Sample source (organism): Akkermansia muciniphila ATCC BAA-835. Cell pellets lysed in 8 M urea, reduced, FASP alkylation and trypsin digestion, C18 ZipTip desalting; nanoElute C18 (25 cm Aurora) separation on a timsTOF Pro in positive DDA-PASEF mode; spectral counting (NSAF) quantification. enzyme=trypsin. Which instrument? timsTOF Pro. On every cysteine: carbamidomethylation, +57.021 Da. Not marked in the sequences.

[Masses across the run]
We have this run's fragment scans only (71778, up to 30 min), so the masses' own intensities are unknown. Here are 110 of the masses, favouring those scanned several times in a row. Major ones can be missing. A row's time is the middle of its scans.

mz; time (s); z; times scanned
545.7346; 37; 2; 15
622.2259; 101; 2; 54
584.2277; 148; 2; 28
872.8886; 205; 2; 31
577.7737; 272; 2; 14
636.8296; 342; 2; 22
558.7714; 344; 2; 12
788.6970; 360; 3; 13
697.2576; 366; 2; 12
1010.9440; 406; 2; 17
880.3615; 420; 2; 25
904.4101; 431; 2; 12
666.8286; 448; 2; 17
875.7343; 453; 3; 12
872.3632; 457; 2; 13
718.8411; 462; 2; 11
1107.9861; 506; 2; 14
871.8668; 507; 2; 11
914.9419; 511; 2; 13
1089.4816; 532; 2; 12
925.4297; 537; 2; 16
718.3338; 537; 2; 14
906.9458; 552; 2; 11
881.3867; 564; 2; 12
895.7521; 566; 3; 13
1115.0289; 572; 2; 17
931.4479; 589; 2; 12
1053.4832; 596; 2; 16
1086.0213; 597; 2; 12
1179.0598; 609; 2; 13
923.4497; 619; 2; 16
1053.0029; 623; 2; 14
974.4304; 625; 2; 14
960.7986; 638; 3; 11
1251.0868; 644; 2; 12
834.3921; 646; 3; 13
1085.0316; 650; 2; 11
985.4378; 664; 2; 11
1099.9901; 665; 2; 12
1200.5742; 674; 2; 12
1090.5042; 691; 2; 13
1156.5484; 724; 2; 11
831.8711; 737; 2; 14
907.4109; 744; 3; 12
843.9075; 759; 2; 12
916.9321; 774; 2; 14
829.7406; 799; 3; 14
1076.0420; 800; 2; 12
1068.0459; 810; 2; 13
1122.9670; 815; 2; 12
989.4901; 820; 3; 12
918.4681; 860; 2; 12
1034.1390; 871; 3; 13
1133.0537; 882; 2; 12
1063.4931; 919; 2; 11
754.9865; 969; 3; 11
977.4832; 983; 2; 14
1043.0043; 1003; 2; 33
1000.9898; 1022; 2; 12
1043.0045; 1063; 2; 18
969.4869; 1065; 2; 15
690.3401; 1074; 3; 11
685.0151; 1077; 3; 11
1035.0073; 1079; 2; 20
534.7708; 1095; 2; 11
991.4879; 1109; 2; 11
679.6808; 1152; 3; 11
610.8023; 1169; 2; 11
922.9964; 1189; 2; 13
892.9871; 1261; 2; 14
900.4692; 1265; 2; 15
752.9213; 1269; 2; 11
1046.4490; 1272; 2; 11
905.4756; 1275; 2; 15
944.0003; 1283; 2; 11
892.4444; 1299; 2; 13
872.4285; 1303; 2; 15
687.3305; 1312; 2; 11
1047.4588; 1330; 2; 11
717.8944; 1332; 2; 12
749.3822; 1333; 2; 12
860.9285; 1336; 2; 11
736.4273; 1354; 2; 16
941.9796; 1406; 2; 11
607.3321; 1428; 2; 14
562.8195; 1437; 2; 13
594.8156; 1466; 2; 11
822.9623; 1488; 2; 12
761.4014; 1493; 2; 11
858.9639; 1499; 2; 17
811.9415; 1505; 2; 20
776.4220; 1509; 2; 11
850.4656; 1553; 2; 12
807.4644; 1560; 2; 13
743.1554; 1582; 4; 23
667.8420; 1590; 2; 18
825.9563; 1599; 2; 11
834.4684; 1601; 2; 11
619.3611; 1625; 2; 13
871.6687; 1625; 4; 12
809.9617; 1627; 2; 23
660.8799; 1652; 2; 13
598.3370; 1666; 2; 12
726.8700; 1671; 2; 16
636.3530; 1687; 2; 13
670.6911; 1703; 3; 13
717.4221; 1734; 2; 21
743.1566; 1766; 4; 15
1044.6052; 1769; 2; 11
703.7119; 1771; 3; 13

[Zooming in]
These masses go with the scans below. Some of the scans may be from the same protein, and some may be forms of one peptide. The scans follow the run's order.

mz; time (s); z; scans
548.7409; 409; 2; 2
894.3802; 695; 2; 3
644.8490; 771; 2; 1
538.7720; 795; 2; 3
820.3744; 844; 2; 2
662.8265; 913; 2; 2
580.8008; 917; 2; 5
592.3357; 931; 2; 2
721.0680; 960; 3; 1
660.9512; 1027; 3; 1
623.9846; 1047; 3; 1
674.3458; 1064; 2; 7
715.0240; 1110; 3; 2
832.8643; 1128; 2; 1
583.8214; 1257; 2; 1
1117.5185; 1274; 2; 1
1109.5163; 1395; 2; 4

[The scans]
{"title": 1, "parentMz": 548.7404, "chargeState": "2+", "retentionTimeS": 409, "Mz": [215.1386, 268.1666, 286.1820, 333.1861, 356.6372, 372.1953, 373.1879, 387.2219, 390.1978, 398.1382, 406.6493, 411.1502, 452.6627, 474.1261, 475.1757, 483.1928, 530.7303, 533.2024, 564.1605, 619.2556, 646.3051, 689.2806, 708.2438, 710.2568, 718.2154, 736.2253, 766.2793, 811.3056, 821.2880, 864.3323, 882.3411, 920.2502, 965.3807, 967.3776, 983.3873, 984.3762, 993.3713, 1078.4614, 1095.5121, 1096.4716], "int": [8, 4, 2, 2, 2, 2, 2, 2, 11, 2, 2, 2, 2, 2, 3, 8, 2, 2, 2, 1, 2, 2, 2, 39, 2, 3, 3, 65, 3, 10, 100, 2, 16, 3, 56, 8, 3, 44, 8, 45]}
Proposed sequence: LTATCCGGEK
Posterior probability: 0.99
Protein: Phosphoribosylformylglycinamidine synthase subunit PurL (purL, B2UP02)
Annotated peaks: 215.1386 is b2 | 268.1666 is b3-H2O | 387.2219 is b4 | 390.1978 is y4 | 483.1928 is y9-H2O++ | 533.2024 is y5-NH3 | 710.2568 is y6 | 811.3056 is y7 | 864.3323 is y8-H2O | 882.3411 is y8 | 965.3807 is y9-H2O | 983.3873 is y9 | 1096.4716 is parent

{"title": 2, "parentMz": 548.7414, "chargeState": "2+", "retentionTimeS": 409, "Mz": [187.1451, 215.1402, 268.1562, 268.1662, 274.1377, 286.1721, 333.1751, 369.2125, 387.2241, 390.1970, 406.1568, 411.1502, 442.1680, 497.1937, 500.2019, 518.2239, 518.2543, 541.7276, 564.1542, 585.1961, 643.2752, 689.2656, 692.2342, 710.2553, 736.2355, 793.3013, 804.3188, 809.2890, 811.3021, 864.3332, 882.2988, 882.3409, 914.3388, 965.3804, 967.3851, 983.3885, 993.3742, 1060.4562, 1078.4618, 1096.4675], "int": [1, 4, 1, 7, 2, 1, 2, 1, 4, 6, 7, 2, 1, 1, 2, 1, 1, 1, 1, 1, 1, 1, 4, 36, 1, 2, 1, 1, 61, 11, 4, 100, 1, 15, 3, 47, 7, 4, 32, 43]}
Same precursor as scan 1 and at about the same time. Recurring here: scan 1's b2, b4, y4, y6, y7, y8 and y9.
Proposed sequence: LTATCCGGEK
Posterior probability: 0.99
Protein: Phosphoribosylformylglycinamidine synthase subunit PurL (purL, B2UP02)
Annotated peaks: 187.1451 is a2 | 215.1402 is b2 | 268.1662 is b3-H2O | 274.1377 is int TAT | 286.1721 is b3 | 333.1751 is y3 | 369.2125 is b4-H2O | 387.2241 is b4 | 390.1970 is y4 | 406.1568 is y7++ | 689.2656 is b6-H2O | 710.2553 is y6 | 793.3013 is y7-H2O | 811.3021 is y7 | 864.3332 is y8-H2O | 882.3409 is y8 | 965.3804 is y9-H2O | 983.3885 is y9 | 1096.4675 is parent

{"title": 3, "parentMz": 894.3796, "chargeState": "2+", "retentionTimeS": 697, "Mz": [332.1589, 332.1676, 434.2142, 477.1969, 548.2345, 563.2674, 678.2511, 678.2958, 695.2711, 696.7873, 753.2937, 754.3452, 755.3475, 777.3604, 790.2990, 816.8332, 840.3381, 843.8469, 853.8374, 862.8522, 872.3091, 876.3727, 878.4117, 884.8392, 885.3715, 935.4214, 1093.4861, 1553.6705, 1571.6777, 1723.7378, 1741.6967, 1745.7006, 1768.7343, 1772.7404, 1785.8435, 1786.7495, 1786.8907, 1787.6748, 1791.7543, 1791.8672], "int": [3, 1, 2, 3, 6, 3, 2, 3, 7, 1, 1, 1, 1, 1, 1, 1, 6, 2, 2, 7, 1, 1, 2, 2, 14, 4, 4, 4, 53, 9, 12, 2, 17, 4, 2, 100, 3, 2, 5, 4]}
Proposed sequence: TDPYAM[Oxidation]GTGTVDECVR
Posterior probability: 0.99
Protein: Phosphoribosylformylglycinamidine synthase subunit PurL (purL, B2UP02)
Annotated peaks: 332.1589 is int PYA | 434.2142 is y3 | 477.1969 is b4 | 548.2345 is b5 | 563.2674 is y4 | 678.2958 is y5 | 695.2711 is b6 | 777.3604 is y6 | 843.8469 is y15++ | 878.4117 is y7 | 885.3715 is parent-H2O++ | 935.4214 is y8 | 1093.4861 is y10 | 1553.6705 is y14-H2O | 1571.6777 is y14

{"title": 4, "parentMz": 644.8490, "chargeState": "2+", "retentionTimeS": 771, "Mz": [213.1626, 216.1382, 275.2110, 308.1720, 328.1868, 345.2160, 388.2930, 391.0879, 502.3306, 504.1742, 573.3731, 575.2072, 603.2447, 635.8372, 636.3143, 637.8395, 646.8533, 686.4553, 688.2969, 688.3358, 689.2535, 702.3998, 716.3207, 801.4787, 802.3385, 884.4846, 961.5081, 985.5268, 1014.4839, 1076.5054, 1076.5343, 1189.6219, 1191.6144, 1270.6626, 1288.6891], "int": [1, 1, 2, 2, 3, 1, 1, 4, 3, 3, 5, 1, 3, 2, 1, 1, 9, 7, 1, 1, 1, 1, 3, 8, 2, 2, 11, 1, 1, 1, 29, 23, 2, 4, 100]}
Proposed sequence: VLDCDIANLKK
Posterior probability: 0.99
Protein: Phosphoribosylformylglycinamidine synthase subunit PurL (purL, B2UP02)
Annotated peaks: 213.1626 is b2 | 275.2110 is y2 | 328.1868 is b3 | 388.2930 is y3 | 391.0879 is int DCD | 502.3306 is y4 | 504.1742 is int LDCD | 573.3731 is y5 | 603.2447 is b5 | 635.8372 is parent-H2O++ | 686.4553 is y6 | 688.3358 is a6 | 716.3207 is b6 | 801.4787 is y7 | 961.5081 is y8 | 1014.4839 is b9 | 1076.5343 is y9 | 1189.6219 is y10 | 1288.6891 is parent

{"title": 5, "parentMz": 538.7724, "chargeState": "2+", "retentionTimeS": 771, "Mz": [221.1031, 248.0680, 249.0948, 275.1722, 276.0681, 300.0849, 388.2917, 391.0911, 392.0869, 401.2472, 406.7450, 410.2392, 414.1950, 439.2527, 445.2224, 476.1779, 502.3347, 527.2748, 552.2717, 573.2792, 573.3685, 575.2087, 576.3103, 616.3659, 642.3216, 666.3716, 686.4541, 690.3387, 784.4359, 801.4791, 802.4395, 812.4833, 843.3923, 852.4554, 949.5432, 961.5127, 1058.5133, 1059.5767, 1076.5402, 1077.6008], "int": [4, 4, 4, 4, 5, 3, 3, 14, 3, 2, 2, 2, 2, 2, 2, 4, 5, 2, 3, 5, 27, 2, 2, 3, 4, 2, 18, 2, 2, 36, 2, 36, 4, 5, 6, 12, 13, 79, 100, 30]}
Against scan 4, the neutral mass is about 212.15 Da lighter. The peaks in common include that scan's y3, y4, y5, y6, y7 and y8. Moved by the same mass: scan 4's b5 to 391.0911 (b3 here).
Proposed sequence: DCDIANLKK
Posterior probability: 0.99
Protein: Phosphoribosylformylglycinamidine synthase subunit PurL (purL, B2UP02)
Annotated peaks: 248.0680 is a2 | 276.0681 is b2 | 388.2917 is y3 | 391.0911 is b3 | 401.2472 is y7++ | 414.1950 is int DIAN | 502.3347 is y4 | 573.3685 is y5 | 575.2087 is b5 | 686.4541 is y6 | 801.4791 is y7 | 961.5127 is y8 | 1076.5402 is parent

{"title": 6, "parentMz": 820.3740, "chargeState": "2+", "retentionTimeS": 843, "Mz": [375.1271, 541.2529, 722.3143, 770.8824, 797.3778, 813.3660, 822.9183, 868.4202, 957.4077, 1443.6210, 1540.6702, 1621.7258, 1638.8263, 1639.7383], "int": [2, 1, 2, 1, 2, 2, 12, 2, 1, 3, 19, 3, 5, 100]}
Proposed sequence: VPQTDCAANMELYK
Posterior probability: 0.90
Protein: Phosphoribosylformylglycinamidine synthase subunit PurL (purL, B2UP02)
Annotated peaks: 722.3143 is y12++ | 797.3778 is y6 | 868.4202 is y7 | 957.4077 is b9 | 1443.6210 is y12 | 1540.6702 is y13 | 1639.7383 is parent

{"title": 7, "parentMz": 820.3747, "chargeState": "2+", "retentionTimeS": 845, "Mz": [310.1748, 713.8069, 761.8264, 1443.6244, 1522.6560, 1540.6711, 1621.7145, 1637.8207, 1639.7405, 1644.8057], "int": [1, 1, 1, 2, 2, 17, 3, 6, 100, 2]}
Proposed sequence: VPQTDCAANMELYK
Posterior probability: 0.60
Protein: Phosphoribosylformylglycinamidine synthase subunit PurL (purL, B2UP02), if the peptide is right
Annotated peaks: 310.1748 is y2 | 713.8069 is y12-NH3++ | 761.8264 is y13-H2O++ | 1443.6244 is y12 | 1522.6560 is y13-H2O | 1540.6711 is y13 | 1639.7405 is parent

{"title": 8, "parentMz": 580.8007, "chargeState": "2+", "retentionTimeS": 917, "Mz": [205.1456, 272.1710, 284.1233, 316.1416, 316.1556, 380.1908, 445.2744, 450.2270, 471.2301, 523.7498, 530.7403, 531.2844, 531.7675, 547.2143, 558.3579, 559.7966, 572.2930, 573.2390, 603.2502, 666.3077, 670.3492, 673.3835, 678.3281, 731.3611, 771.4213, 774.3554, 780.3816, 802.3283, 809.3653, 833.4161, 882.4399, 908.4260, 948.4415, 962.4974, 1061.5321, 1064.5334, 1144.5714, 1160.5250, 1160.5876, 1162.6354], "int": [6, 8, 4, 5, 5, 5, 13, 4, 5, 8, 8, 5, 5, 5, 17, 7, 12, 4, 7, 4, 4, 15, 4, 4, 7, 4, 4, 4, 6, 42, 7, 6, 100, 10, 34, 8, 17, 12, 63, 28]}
Against scan 4, this peptide measures about 128.10 Da lighter. Moved by the same mass: scan 4's y5 to 445.2744 (y4 here), y6 to 558.3579 (y5 here), y7 to 673.3835 (y6 here), y8 to 833.4161 (y7 here), y9 to 948.4415 (y8 here).
Proposed sequence: VLDCDIANLK
Posterior probability: 0.99
Protein: Phosphoribosylformylglycinamidine synthase subunit PurL (purL, B2UP02)
Annotated peaks: 445.2744 is y4 | 558.3579 is y5 | 572.2930 is parent-NH3++ | 673.3835 is y6 | 833.4161 is y7 | 948.4415 is y8 | 1061.5321 is y9 | 1160.5876 is parent

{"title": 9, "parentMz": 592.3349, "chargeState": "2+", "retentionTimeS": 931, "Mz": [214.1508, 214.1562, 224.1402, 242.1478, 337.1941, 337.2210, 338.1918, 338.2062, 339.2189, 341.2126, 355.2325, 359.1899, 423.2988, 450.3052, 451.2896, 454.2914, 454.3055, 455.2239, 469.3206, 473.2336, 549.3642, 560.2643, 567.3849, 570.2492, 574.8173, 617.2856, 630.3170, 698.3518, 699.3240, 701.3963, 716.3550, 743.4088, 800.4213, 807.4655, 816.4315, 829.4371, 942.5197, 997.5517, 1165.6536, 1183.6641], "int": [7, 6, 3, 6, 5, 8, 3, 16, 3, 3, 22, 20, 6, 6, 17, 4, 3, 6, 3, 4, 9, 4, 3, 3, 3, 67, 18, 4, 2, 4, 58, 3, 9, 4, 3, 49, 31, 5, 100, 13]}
Proposed sequence: QLILVGSNPDK
Posterior probability: 0.99
Protein: Phosphoribosylformylglycinamidine synthase subunit PurL (purL, B2UP02)
Annotated peaks: 214.1562 is a2 | 224.1402 is b2-H2O | 242.1478 is b2 | 337.2210 is b3-H2O | 338.2062 is b3-NH3 | 355.2325 is b3 | 359.1899 is y3 | 450.3052 is b4-H2O | 451.2896 is b4-NH3 | 455.2239 is y4-H2O | 473.2336 is y4 | 560.2643 is y5 | 567.3849 is b5 | 617.2856 is y6 | 699.3240 is y7-NH3 | 716.3550 is y7 | 807.4655 is b8-H2O | 829.4371 is y8 | 942.5197 is y9 | 1183.6641 is parent

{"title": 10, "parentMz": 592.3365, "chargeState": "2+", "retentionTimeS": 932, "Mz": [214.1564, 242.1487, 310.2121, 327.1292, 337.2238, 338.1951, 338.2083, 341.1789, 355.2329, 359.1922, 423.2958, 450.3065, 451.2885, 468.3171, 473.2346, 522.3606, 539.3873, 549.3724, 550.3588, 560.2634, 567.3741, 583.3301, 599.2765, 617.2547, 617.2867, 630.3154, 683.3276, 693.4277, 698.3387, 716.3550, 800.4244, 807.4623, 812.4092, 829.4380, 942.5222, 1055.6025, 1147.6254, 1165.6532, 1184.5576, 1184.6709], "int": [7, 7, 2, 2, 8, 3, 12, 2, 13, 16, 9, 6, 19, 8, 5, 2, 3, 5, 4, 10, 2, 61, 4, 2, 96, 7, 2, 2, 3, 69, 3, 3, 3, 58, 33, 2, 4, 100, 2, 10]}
Same precursor as scan 9 and at about the same time. Shared peaks include scan 9's b3, y3, y4, y5, y6, y7, y8 and y9.
Proposed sequence: QLILVGSNPDK
Posterior probability: 0.99
Protein: Phosphoribosylformylglycinamidine synthase subunit PurL (purL, B2UP02)
Annotated peaks: 214.1564 is a2 | 242.1487 is b2 | 327.1292 is int NPD | 337.2238 is b3-H2O | 338.2083 is b3-NH3 | 341.1789 is y3-H2O | 355.2329 is b3 | 359.1922 is y3 | 450.3065 is b4-H2O | 451.2885 is b4-NH3 | 468.3171 is b4 | 473.2346 is y4 | 549.3724 is b5-H2O | 550.3588 is b5-NH3 | 560.2634 is y5 | 583.3301 is parent-H2O++ | 599.2765 is y6-H2O | 617.2867 is y6 | 693.4277 is b7-H2O | 698.3387 is y7-H2O | 716.3550 is y7 | 807.4623 is b8-H2O | 812.4092 is y8-NH3 | 829.4380 is y8 | 942.5222 is y9 | 1055.6025 is y10

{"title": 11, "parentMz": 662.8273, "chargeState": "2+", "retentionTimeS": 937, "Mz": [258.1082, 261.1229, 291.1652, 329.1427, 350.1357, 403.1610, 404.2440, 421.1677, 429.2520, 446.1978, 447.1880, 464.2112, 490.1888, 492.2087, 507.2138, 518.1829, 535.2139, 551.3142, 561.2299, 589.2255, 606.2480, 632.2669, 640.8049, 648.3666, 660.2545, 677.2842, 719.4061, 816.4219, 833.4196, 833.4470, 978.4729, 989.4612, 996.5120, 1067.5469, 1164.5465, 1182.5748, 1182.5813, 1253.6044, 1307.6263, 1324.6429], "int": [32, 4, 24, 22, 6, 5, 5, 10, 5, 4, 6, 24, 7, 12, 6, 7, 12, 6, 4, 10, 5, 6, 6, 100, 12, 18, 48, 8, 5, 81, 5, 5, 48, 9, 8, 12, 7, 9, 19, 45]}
Proposed sequence: AADAYNAPFISGK
Posterior probability: 0.99
Protein: Phosphoribosylformylglycinamidine synthase subunit PurL (purL, B2UP02)
Annotated peaks: 258.1082 is b3 | 291.1652 is y3 | 329.1427 is b4 | 350.1357 is int DAY | 404.2440 is y4 | 421.1677 is int ADAY | 446.1978 is int YNAP | 464.2112 is a5 | 492.2087 is b5 | 551.3142 is y5 | 589.2255 is b6-NH3 | 606.2480 is b6 | 648.3666 is y6 | 660.2545 is b7-NH3 | 677.2842 is b7 | 719.4061 is y7 | 816.4219 is y8-NH3 | 833.4470 is y8 | 996.5120 is y9 | 1067.5469 is y10 | 1164.5465 is y11-H2O | 1182.5813 is y11 | 1253.6044 is y12 | 1324.6429 is parent

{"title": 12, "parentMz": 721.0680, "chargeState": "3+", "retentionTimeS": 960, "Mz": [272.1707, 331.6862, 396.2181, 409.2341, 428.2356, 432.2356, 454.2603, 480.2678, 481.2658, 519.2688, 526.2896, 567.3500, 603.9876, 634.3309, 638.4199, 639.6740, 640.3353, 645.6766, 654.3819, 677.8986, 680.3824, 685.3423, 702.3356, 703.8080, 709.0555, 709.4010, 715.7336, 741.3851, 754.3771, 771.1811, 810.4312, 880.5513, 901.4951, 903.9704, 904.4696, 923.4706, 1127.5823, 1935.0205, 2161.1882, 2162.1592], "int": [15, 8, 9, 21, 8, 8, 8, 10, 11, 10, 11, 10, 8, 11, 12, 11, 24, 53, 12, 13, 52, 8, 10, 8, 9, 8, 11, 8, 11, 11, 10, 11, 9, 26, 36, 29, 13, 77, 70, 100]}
Proposed sequence: LIKPVEISSGTLNESIAHPR
Posterior probability: 0.90
Protein: DNA repair protein RadC (Amuc_1231, B2URH1)
Annotated peaks: 272.1707 is y2 | 331.6862 is y6-H2O++ | 409.2341 is y3 | 480.2678 is y4 | 526.2896 is int PVEIS | 645.6766 is y18+++ | 680.3824 is y6 | 741.3851 is y14++ | 880.5513 is b8 | 903.9704 is y17++ | 904.4696 is y17++ isotope | 923.4706 is y8 | 1935.0205 is y18 | 2161.1882 is parent

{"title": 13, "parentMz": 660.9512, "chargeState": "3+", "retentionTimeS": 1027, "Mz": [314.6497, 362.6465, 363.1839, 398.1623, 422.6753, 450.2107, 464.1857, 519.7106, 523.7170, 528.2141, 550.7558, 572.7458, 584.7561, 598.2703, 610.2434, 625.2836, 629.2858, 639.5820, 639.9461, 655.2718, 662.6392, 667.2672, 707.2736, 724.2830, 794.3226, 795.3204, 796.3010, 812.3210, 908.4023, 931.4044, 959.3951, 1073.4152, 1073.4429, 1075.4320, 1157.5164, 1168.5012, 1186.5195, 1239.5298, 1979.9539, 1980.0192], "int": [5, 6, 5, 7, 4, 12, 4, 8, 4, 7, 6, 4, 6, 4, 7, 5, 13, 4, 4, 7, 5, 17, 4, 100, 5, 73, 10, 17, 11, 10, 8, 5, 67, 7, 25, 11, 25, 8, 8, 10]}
Proposed sequence: STGGHWDAFNIAGGCSGMR
Posterior probability: 0.99
Protein: Eight transmembrane protein EpsH (Amuc_1470, B2UL19)
Annotated peaks: 362.6465 is y7++ | 363.1839 is y3 | 398.1623 is y8++ | 450.2107 is y4 | 528.2141 is b10-H2O++ | 584.7561 is b11-H2O++ | 610.2434 is y5 | 629.2858 is b12++ | 655.2718 is parent-NH3+++ | 667.2672 is y6 | 724.2830 is y7 | 794.3226 is b8-H2O | 795.3204 is y8 | 812.3210 is b8 | 908.4023 is y9 | 931.4044 is a9 | 959.3951 is b9 | 1073.4429 is b10 | 1168.5012 is b11-H2O | 1186.5195 is b11 | 1239.5298 is b12-H2O

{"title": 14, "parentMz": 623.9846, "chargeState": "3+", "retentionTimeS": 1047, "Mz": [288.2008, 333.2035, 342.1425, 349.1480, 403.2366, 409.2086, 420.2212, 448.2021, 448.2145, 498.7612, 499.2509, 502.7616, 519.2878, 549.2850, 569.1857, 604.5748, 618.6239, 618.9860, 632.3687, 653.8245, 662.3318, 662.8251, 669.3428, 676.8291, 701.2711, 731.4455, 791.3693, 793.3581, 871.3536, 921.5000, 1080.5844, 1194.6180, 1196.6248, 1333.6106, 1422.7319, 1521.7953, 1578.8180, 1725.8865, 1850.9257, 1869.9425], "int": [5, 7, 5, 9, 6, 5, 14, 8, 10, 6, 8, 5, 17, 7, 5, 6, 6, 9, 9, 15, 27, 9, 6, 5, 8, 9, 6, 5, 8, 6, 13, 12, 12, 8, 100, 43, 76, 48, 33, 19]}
Proposed sequence: SGFGVVENPDHVIGSSLR
Posterior probability: 0.99
Protein: Phosphoribosylformylglycinamidine synthase subunit PurL (purL, B2UP02)
Annotated peaks: 288.2008 is y2 | 349.1480 is b4 | 420.2212 is a5 | 448.2145 is b5 | 519.2878 is y5 | 632.3687 is y6 | 653.8245 is y12-NH3++ | 662.3318 is y12++ | 731.4455 is y7 | 1080.5844 is y10 | 1194.6180 is y11 | 1422.7319 is y13 | 1521.7953 is y14 | 1578.8180 is y15 | 1725.8865 is y16 | 1869.9425 is parent

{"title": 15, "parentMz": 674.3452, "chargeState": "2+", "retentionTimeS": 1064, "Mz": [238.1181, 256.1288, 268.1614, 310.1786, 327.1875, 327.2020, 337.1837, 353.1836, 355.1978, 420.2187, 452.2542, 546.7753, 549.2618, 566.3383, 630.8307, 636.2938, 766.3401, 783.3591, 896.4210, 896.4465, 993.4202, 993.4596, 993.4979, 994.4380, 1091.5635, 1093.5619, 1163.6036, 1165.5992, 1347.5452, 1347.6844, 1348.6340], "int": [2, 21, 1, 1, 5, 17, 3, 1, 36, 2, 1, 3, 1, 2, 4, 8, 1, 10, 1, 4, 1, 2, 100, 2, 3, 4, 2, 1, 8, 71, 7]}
Proposed sequence: SPAVPLFSESTGR
Posterior probability: 0.99
Protein: Phosphoribosylformylglycinamidine synthase subunit PurL (purL, B2UP02)
Annotated peaks: 238.1181 is b3-H2O | 256.1288 is b3 | 327.2020 is a4 | 337.1837 is b4-H2O | 355.1978 is b4 | 420.2187 is y4 | 452.2542 is b5 | 549.2618 is y5 | 630.8307 is y12++ | 636.2938 is y6 | 766.3401 is y7-NH3 | 783.3591 is y7 | 896.4465 is y8 | 993.4979 is y9 | 1163.6036 is y11 | 1347.6844 is parent

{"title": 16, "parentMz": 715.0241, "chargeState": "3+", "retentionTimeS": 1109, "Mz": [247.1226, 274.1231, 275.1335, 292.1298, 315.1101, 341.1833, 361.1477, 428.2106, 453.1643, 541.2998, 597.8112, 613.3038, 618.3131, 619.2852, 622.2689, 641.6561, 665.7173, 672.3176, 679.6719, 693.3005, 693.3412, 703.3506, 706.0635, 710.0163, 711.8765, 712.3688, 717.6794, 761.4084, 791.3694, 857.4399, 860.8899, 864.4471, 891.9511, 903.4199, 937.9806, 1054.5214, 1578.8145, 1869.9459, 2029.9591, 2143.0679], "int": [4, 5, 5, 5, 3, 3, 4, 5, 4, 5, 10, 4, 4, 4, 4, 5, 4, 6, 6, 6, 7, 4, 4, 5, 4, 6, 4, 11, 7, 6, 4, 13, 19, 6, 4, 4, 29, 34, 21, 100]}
Proposed sequence: LCSGFGVVENPDHVIGSSLR
Posterior probability: 0.80
Protein: Phosphoribosylformylglycinamidine synthase subunit PurL (purL, B2UP02), if the peptide is right
Annotated peaks: 274.1231 is b2 | 292.1298 is int SGF | 361.1477 is b3 | 597.8112 is y11++ | 622.2689 is b6 | 703.3506 is y13-NH3++ | 711.8765 is y13++ | 761.4084 is y14++ | 891.9511 is y17++ | 1578.8145 is y15 | 1869.9459 is y18 | 2029.9591 is y19 | 2143.0679 is parent

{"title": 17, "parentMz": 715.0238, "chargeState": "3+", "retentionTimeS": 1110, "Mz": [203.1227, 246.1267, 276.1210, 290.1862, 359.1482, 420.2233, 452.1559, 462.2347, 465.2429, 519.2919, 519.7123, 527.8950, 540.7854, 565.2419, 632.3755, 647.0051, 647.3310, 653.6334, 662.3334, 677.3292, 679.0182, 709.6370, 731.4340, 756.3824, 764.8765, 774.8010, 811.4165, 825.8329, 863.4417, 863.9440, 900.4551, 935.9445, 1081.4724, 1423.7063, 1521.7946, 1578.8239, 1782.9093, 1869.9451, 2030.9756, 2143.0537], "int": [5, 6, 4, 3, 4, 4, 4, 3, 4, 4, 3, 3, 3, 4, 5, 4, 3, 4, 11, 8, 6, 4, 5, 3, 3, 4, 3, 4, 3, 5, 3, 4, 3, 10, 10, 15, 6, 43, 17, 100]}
Compared with scan 14, the neutral mass is about 273.12 Da heavier. Recurring here: that scan's y5, y6, y7, y12++, y14 and y15.
Proposed sequence: LCSGFGVVENPDHVIGSSLR
Posterior probability: 0.99
Protein: Phosphoribosylformylglycinamidine synthase subunit PurL (purL, B2UP02)
Annotated peaks: 246.1267 is a2 | 452.1559 is int CSGF | 465.2429 is int DHVI | 519.2919 is y5 | 540.7854 is y10++ | 565.2419 is b5 | 632.3755 is y6 | 662.3334 is y12++ | 677.3292 is y19+++ | 731.4340 is y7 | 863.4417 is y16++ | 863.9440 is y16++ isotope | 1521.7946 is y14 | 1578.8239 is y15 | 1782.9093 is y17 | 1869.9451 is y18 | 2143.0537 is parent

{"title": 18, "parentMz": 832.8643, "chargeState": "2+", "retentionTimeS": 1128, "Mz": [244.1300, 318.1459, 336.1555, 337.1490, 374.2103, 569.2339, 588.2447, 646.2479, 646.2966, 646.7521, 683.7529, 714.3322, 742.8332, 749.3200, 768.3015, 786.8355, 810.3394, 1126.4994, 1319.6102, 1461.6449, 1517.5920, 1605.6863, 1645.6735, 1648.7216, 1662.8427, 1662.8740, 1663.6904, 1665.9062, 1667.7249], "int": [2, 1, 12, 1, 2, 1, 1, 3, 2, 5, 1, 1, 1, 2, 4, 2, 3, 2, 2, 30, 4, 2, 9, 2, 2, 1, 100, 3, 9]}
Proposed sequence: unassigned

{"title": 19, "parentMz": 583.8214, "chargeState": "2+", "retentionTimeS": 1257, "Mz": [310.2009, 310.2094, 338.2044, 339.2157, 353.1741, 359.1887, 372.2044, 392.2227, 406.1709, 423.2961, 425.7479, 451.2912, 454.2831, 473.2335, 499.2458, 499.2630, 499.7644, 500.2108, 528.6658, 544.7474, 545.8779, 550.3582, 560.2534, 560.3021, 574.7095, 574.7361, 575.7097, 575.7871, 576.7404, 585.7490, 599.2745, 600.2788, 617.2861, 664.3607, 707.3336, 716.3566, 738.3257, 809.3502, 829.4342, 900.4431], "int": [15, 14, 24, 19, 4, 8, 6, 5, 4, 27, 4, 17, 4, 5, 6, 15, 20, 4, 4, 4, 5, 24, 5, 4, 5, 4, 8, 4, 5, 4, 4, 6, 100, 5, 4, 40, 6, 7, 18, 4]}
Relative to scan 9, the neutral mass is about 17.03 Da lighter. Shared peaks include scan 9's y3, y4, y6, y7 and y8. Shifted by that mass: scan 9's b3 to 338.2044, b5 to 550.3582.
Proposed sequence: [Gln->pyro-Glu]-QLILVGSNPDK
Posterior probability: 0.99
Protein: Phosphoribosylformylglycinamidine synthase subunit PurL (purL, B2UP02)
Annotated peaks: 310.2094 is a3 | 338.2044 is b3 | 359.1887 is y3 | 423.2961 is a4 | 451.2912 is b4 | 473.2335 is y4 | 550.3582 is b5 | 599.2745 is y6-H2O | 617.2861 is y6 | 716.3566 is y7 | 829.4342 is y8

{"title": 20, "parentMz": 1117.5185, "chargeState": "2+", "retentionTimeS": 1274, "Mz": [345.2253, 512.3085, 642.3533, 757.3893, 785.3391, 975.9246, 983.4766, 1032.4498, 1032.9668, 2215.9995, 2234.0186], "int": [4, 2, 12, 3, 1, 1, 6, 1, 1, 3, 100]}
Proposed sequence: IGLLDNFCM[Oxidation]GNPEDPAELGR
Posterior probability: 0.90
Protein: Phosphoribosylformylglycinamidine synthase subunit PurL (purL, B2UP02)
Annotated peaks: 345.2253 is y3 | 512.3085 is b5 | 642.3533 is y6 | 757.3893 is y7 | 975.9246 is y17++ | 983.4766 is y9 | 1032.4498 is y18++ | 2234.0186 is parent

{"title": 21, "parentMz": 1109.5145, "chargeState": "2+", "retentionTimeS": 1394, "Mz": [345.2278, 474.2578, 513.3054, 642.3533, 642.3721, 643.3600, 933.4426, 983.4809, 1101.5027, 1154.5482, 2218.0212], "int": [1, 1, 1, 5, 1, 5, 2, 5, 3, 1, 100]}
Compared with scan 20, this peptide measures about 16.01 Da lighter. The peaks in common include that scan's y3, y6 and y9.
Proposed sequence: IGLLDNFCMGNPEDPAELGR
Posterior probability: 0.90
Protein: Phosphoribosylformylglycinamidine synthase subunit PurL (purL, B2UP02)
Annotated peaks: 345.2278 is y3 | 474.2578 is y4 | 642.3533 is y6 | 933.4426 is b8 | 983.4809 is y9 | 1154.5482 is y11 | 2218.0212 is parent

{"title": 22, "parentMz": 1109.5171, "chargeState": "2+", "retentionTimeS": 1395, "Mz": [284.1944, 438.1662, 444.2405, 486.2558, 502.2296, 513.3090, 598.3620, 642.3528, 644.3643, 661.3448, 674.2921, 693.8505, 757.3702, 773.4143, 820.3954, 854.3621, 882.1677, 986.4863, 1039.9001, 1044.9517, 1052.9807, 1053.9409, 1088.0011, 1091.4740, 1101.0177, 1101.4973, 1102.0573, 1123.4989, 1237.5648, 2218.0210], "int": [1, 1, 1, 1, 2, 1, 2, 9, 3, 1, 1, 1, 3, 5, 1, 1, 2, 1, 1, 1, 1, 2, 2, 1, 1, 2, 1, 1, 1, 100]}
Proposed sequence: IGLLDNFCMGNPEDPAELGR
Posterior probability: 0.90
Protein: Phosphoribosylformylglycinamidine synthase subunit PurL (purL, B2UP02)
Annotated peaks: 284.1944 is b3 | 642.3528 is y6 | 757.3702 is y7 | 773.4143 is b7 | 1052.9807 is y19++ | 2218.0210 is parent

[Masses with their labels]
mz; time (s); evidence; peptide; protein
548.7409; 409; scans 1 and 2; LTATCCGGEK; purL
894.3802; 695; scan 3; TDPYAM[Oxidation]GTGTVDECVR; purL
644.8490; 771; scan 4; VLDCDIANLKK; purL
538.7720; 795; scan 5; DCDIANLKK; purL
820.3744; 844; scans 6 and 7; VPQTDCAANMELYK; purL
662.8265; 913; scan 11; AADAYNAPFISGK; purL
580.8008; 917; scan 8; VLDCDIANLK; purL
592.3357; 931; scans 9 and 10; QLILVGSNPDK; purL
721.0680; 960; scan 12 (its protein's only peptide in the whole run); LIKPVEISSGTLNESIAHPR; DNA repair protein RadC (B2URH1) (rests on one peptide)
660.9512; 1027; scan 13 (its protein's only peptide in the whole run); STGGHWDAFNIAGGCSGMR; Eight transmembrane protein EpsH (B2UL19) (rests on one peptide)
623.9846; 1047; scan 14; SGFGVVENPDHVIGSSLR; purL
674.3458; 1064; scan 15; SPAVPLFSESTGR; purL
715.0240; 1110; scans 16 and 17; LCSGFGVVENPDHVIGSSLR; purL
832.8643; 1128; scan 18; unlabelled; -
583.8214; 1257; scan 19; [Gln->pyro-Glu]-QLILVGSNPDK; purL
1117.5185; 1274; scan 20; IGLLDNFCM[Oxidation]GNPEDPAELGR; purL
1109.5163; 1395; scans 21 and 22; IGLLDNFCMGNPEDPAELGR; purL

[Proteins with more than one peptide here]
- Scans 1, 2, 3, 4, 5, 6, 8, 9, 10, 11, 14, 15, 17, 19, 20, 21 and 22: 12 peptides of Phosphoribosylformylglycinamidine synthase subunit PurL (purL, B2UP02). These scans cover residues 518-564, 575-587, 608-627, 659-672, 724-736 and 770-790 of its 800 residues. Scans 7 and 16 may belong here too.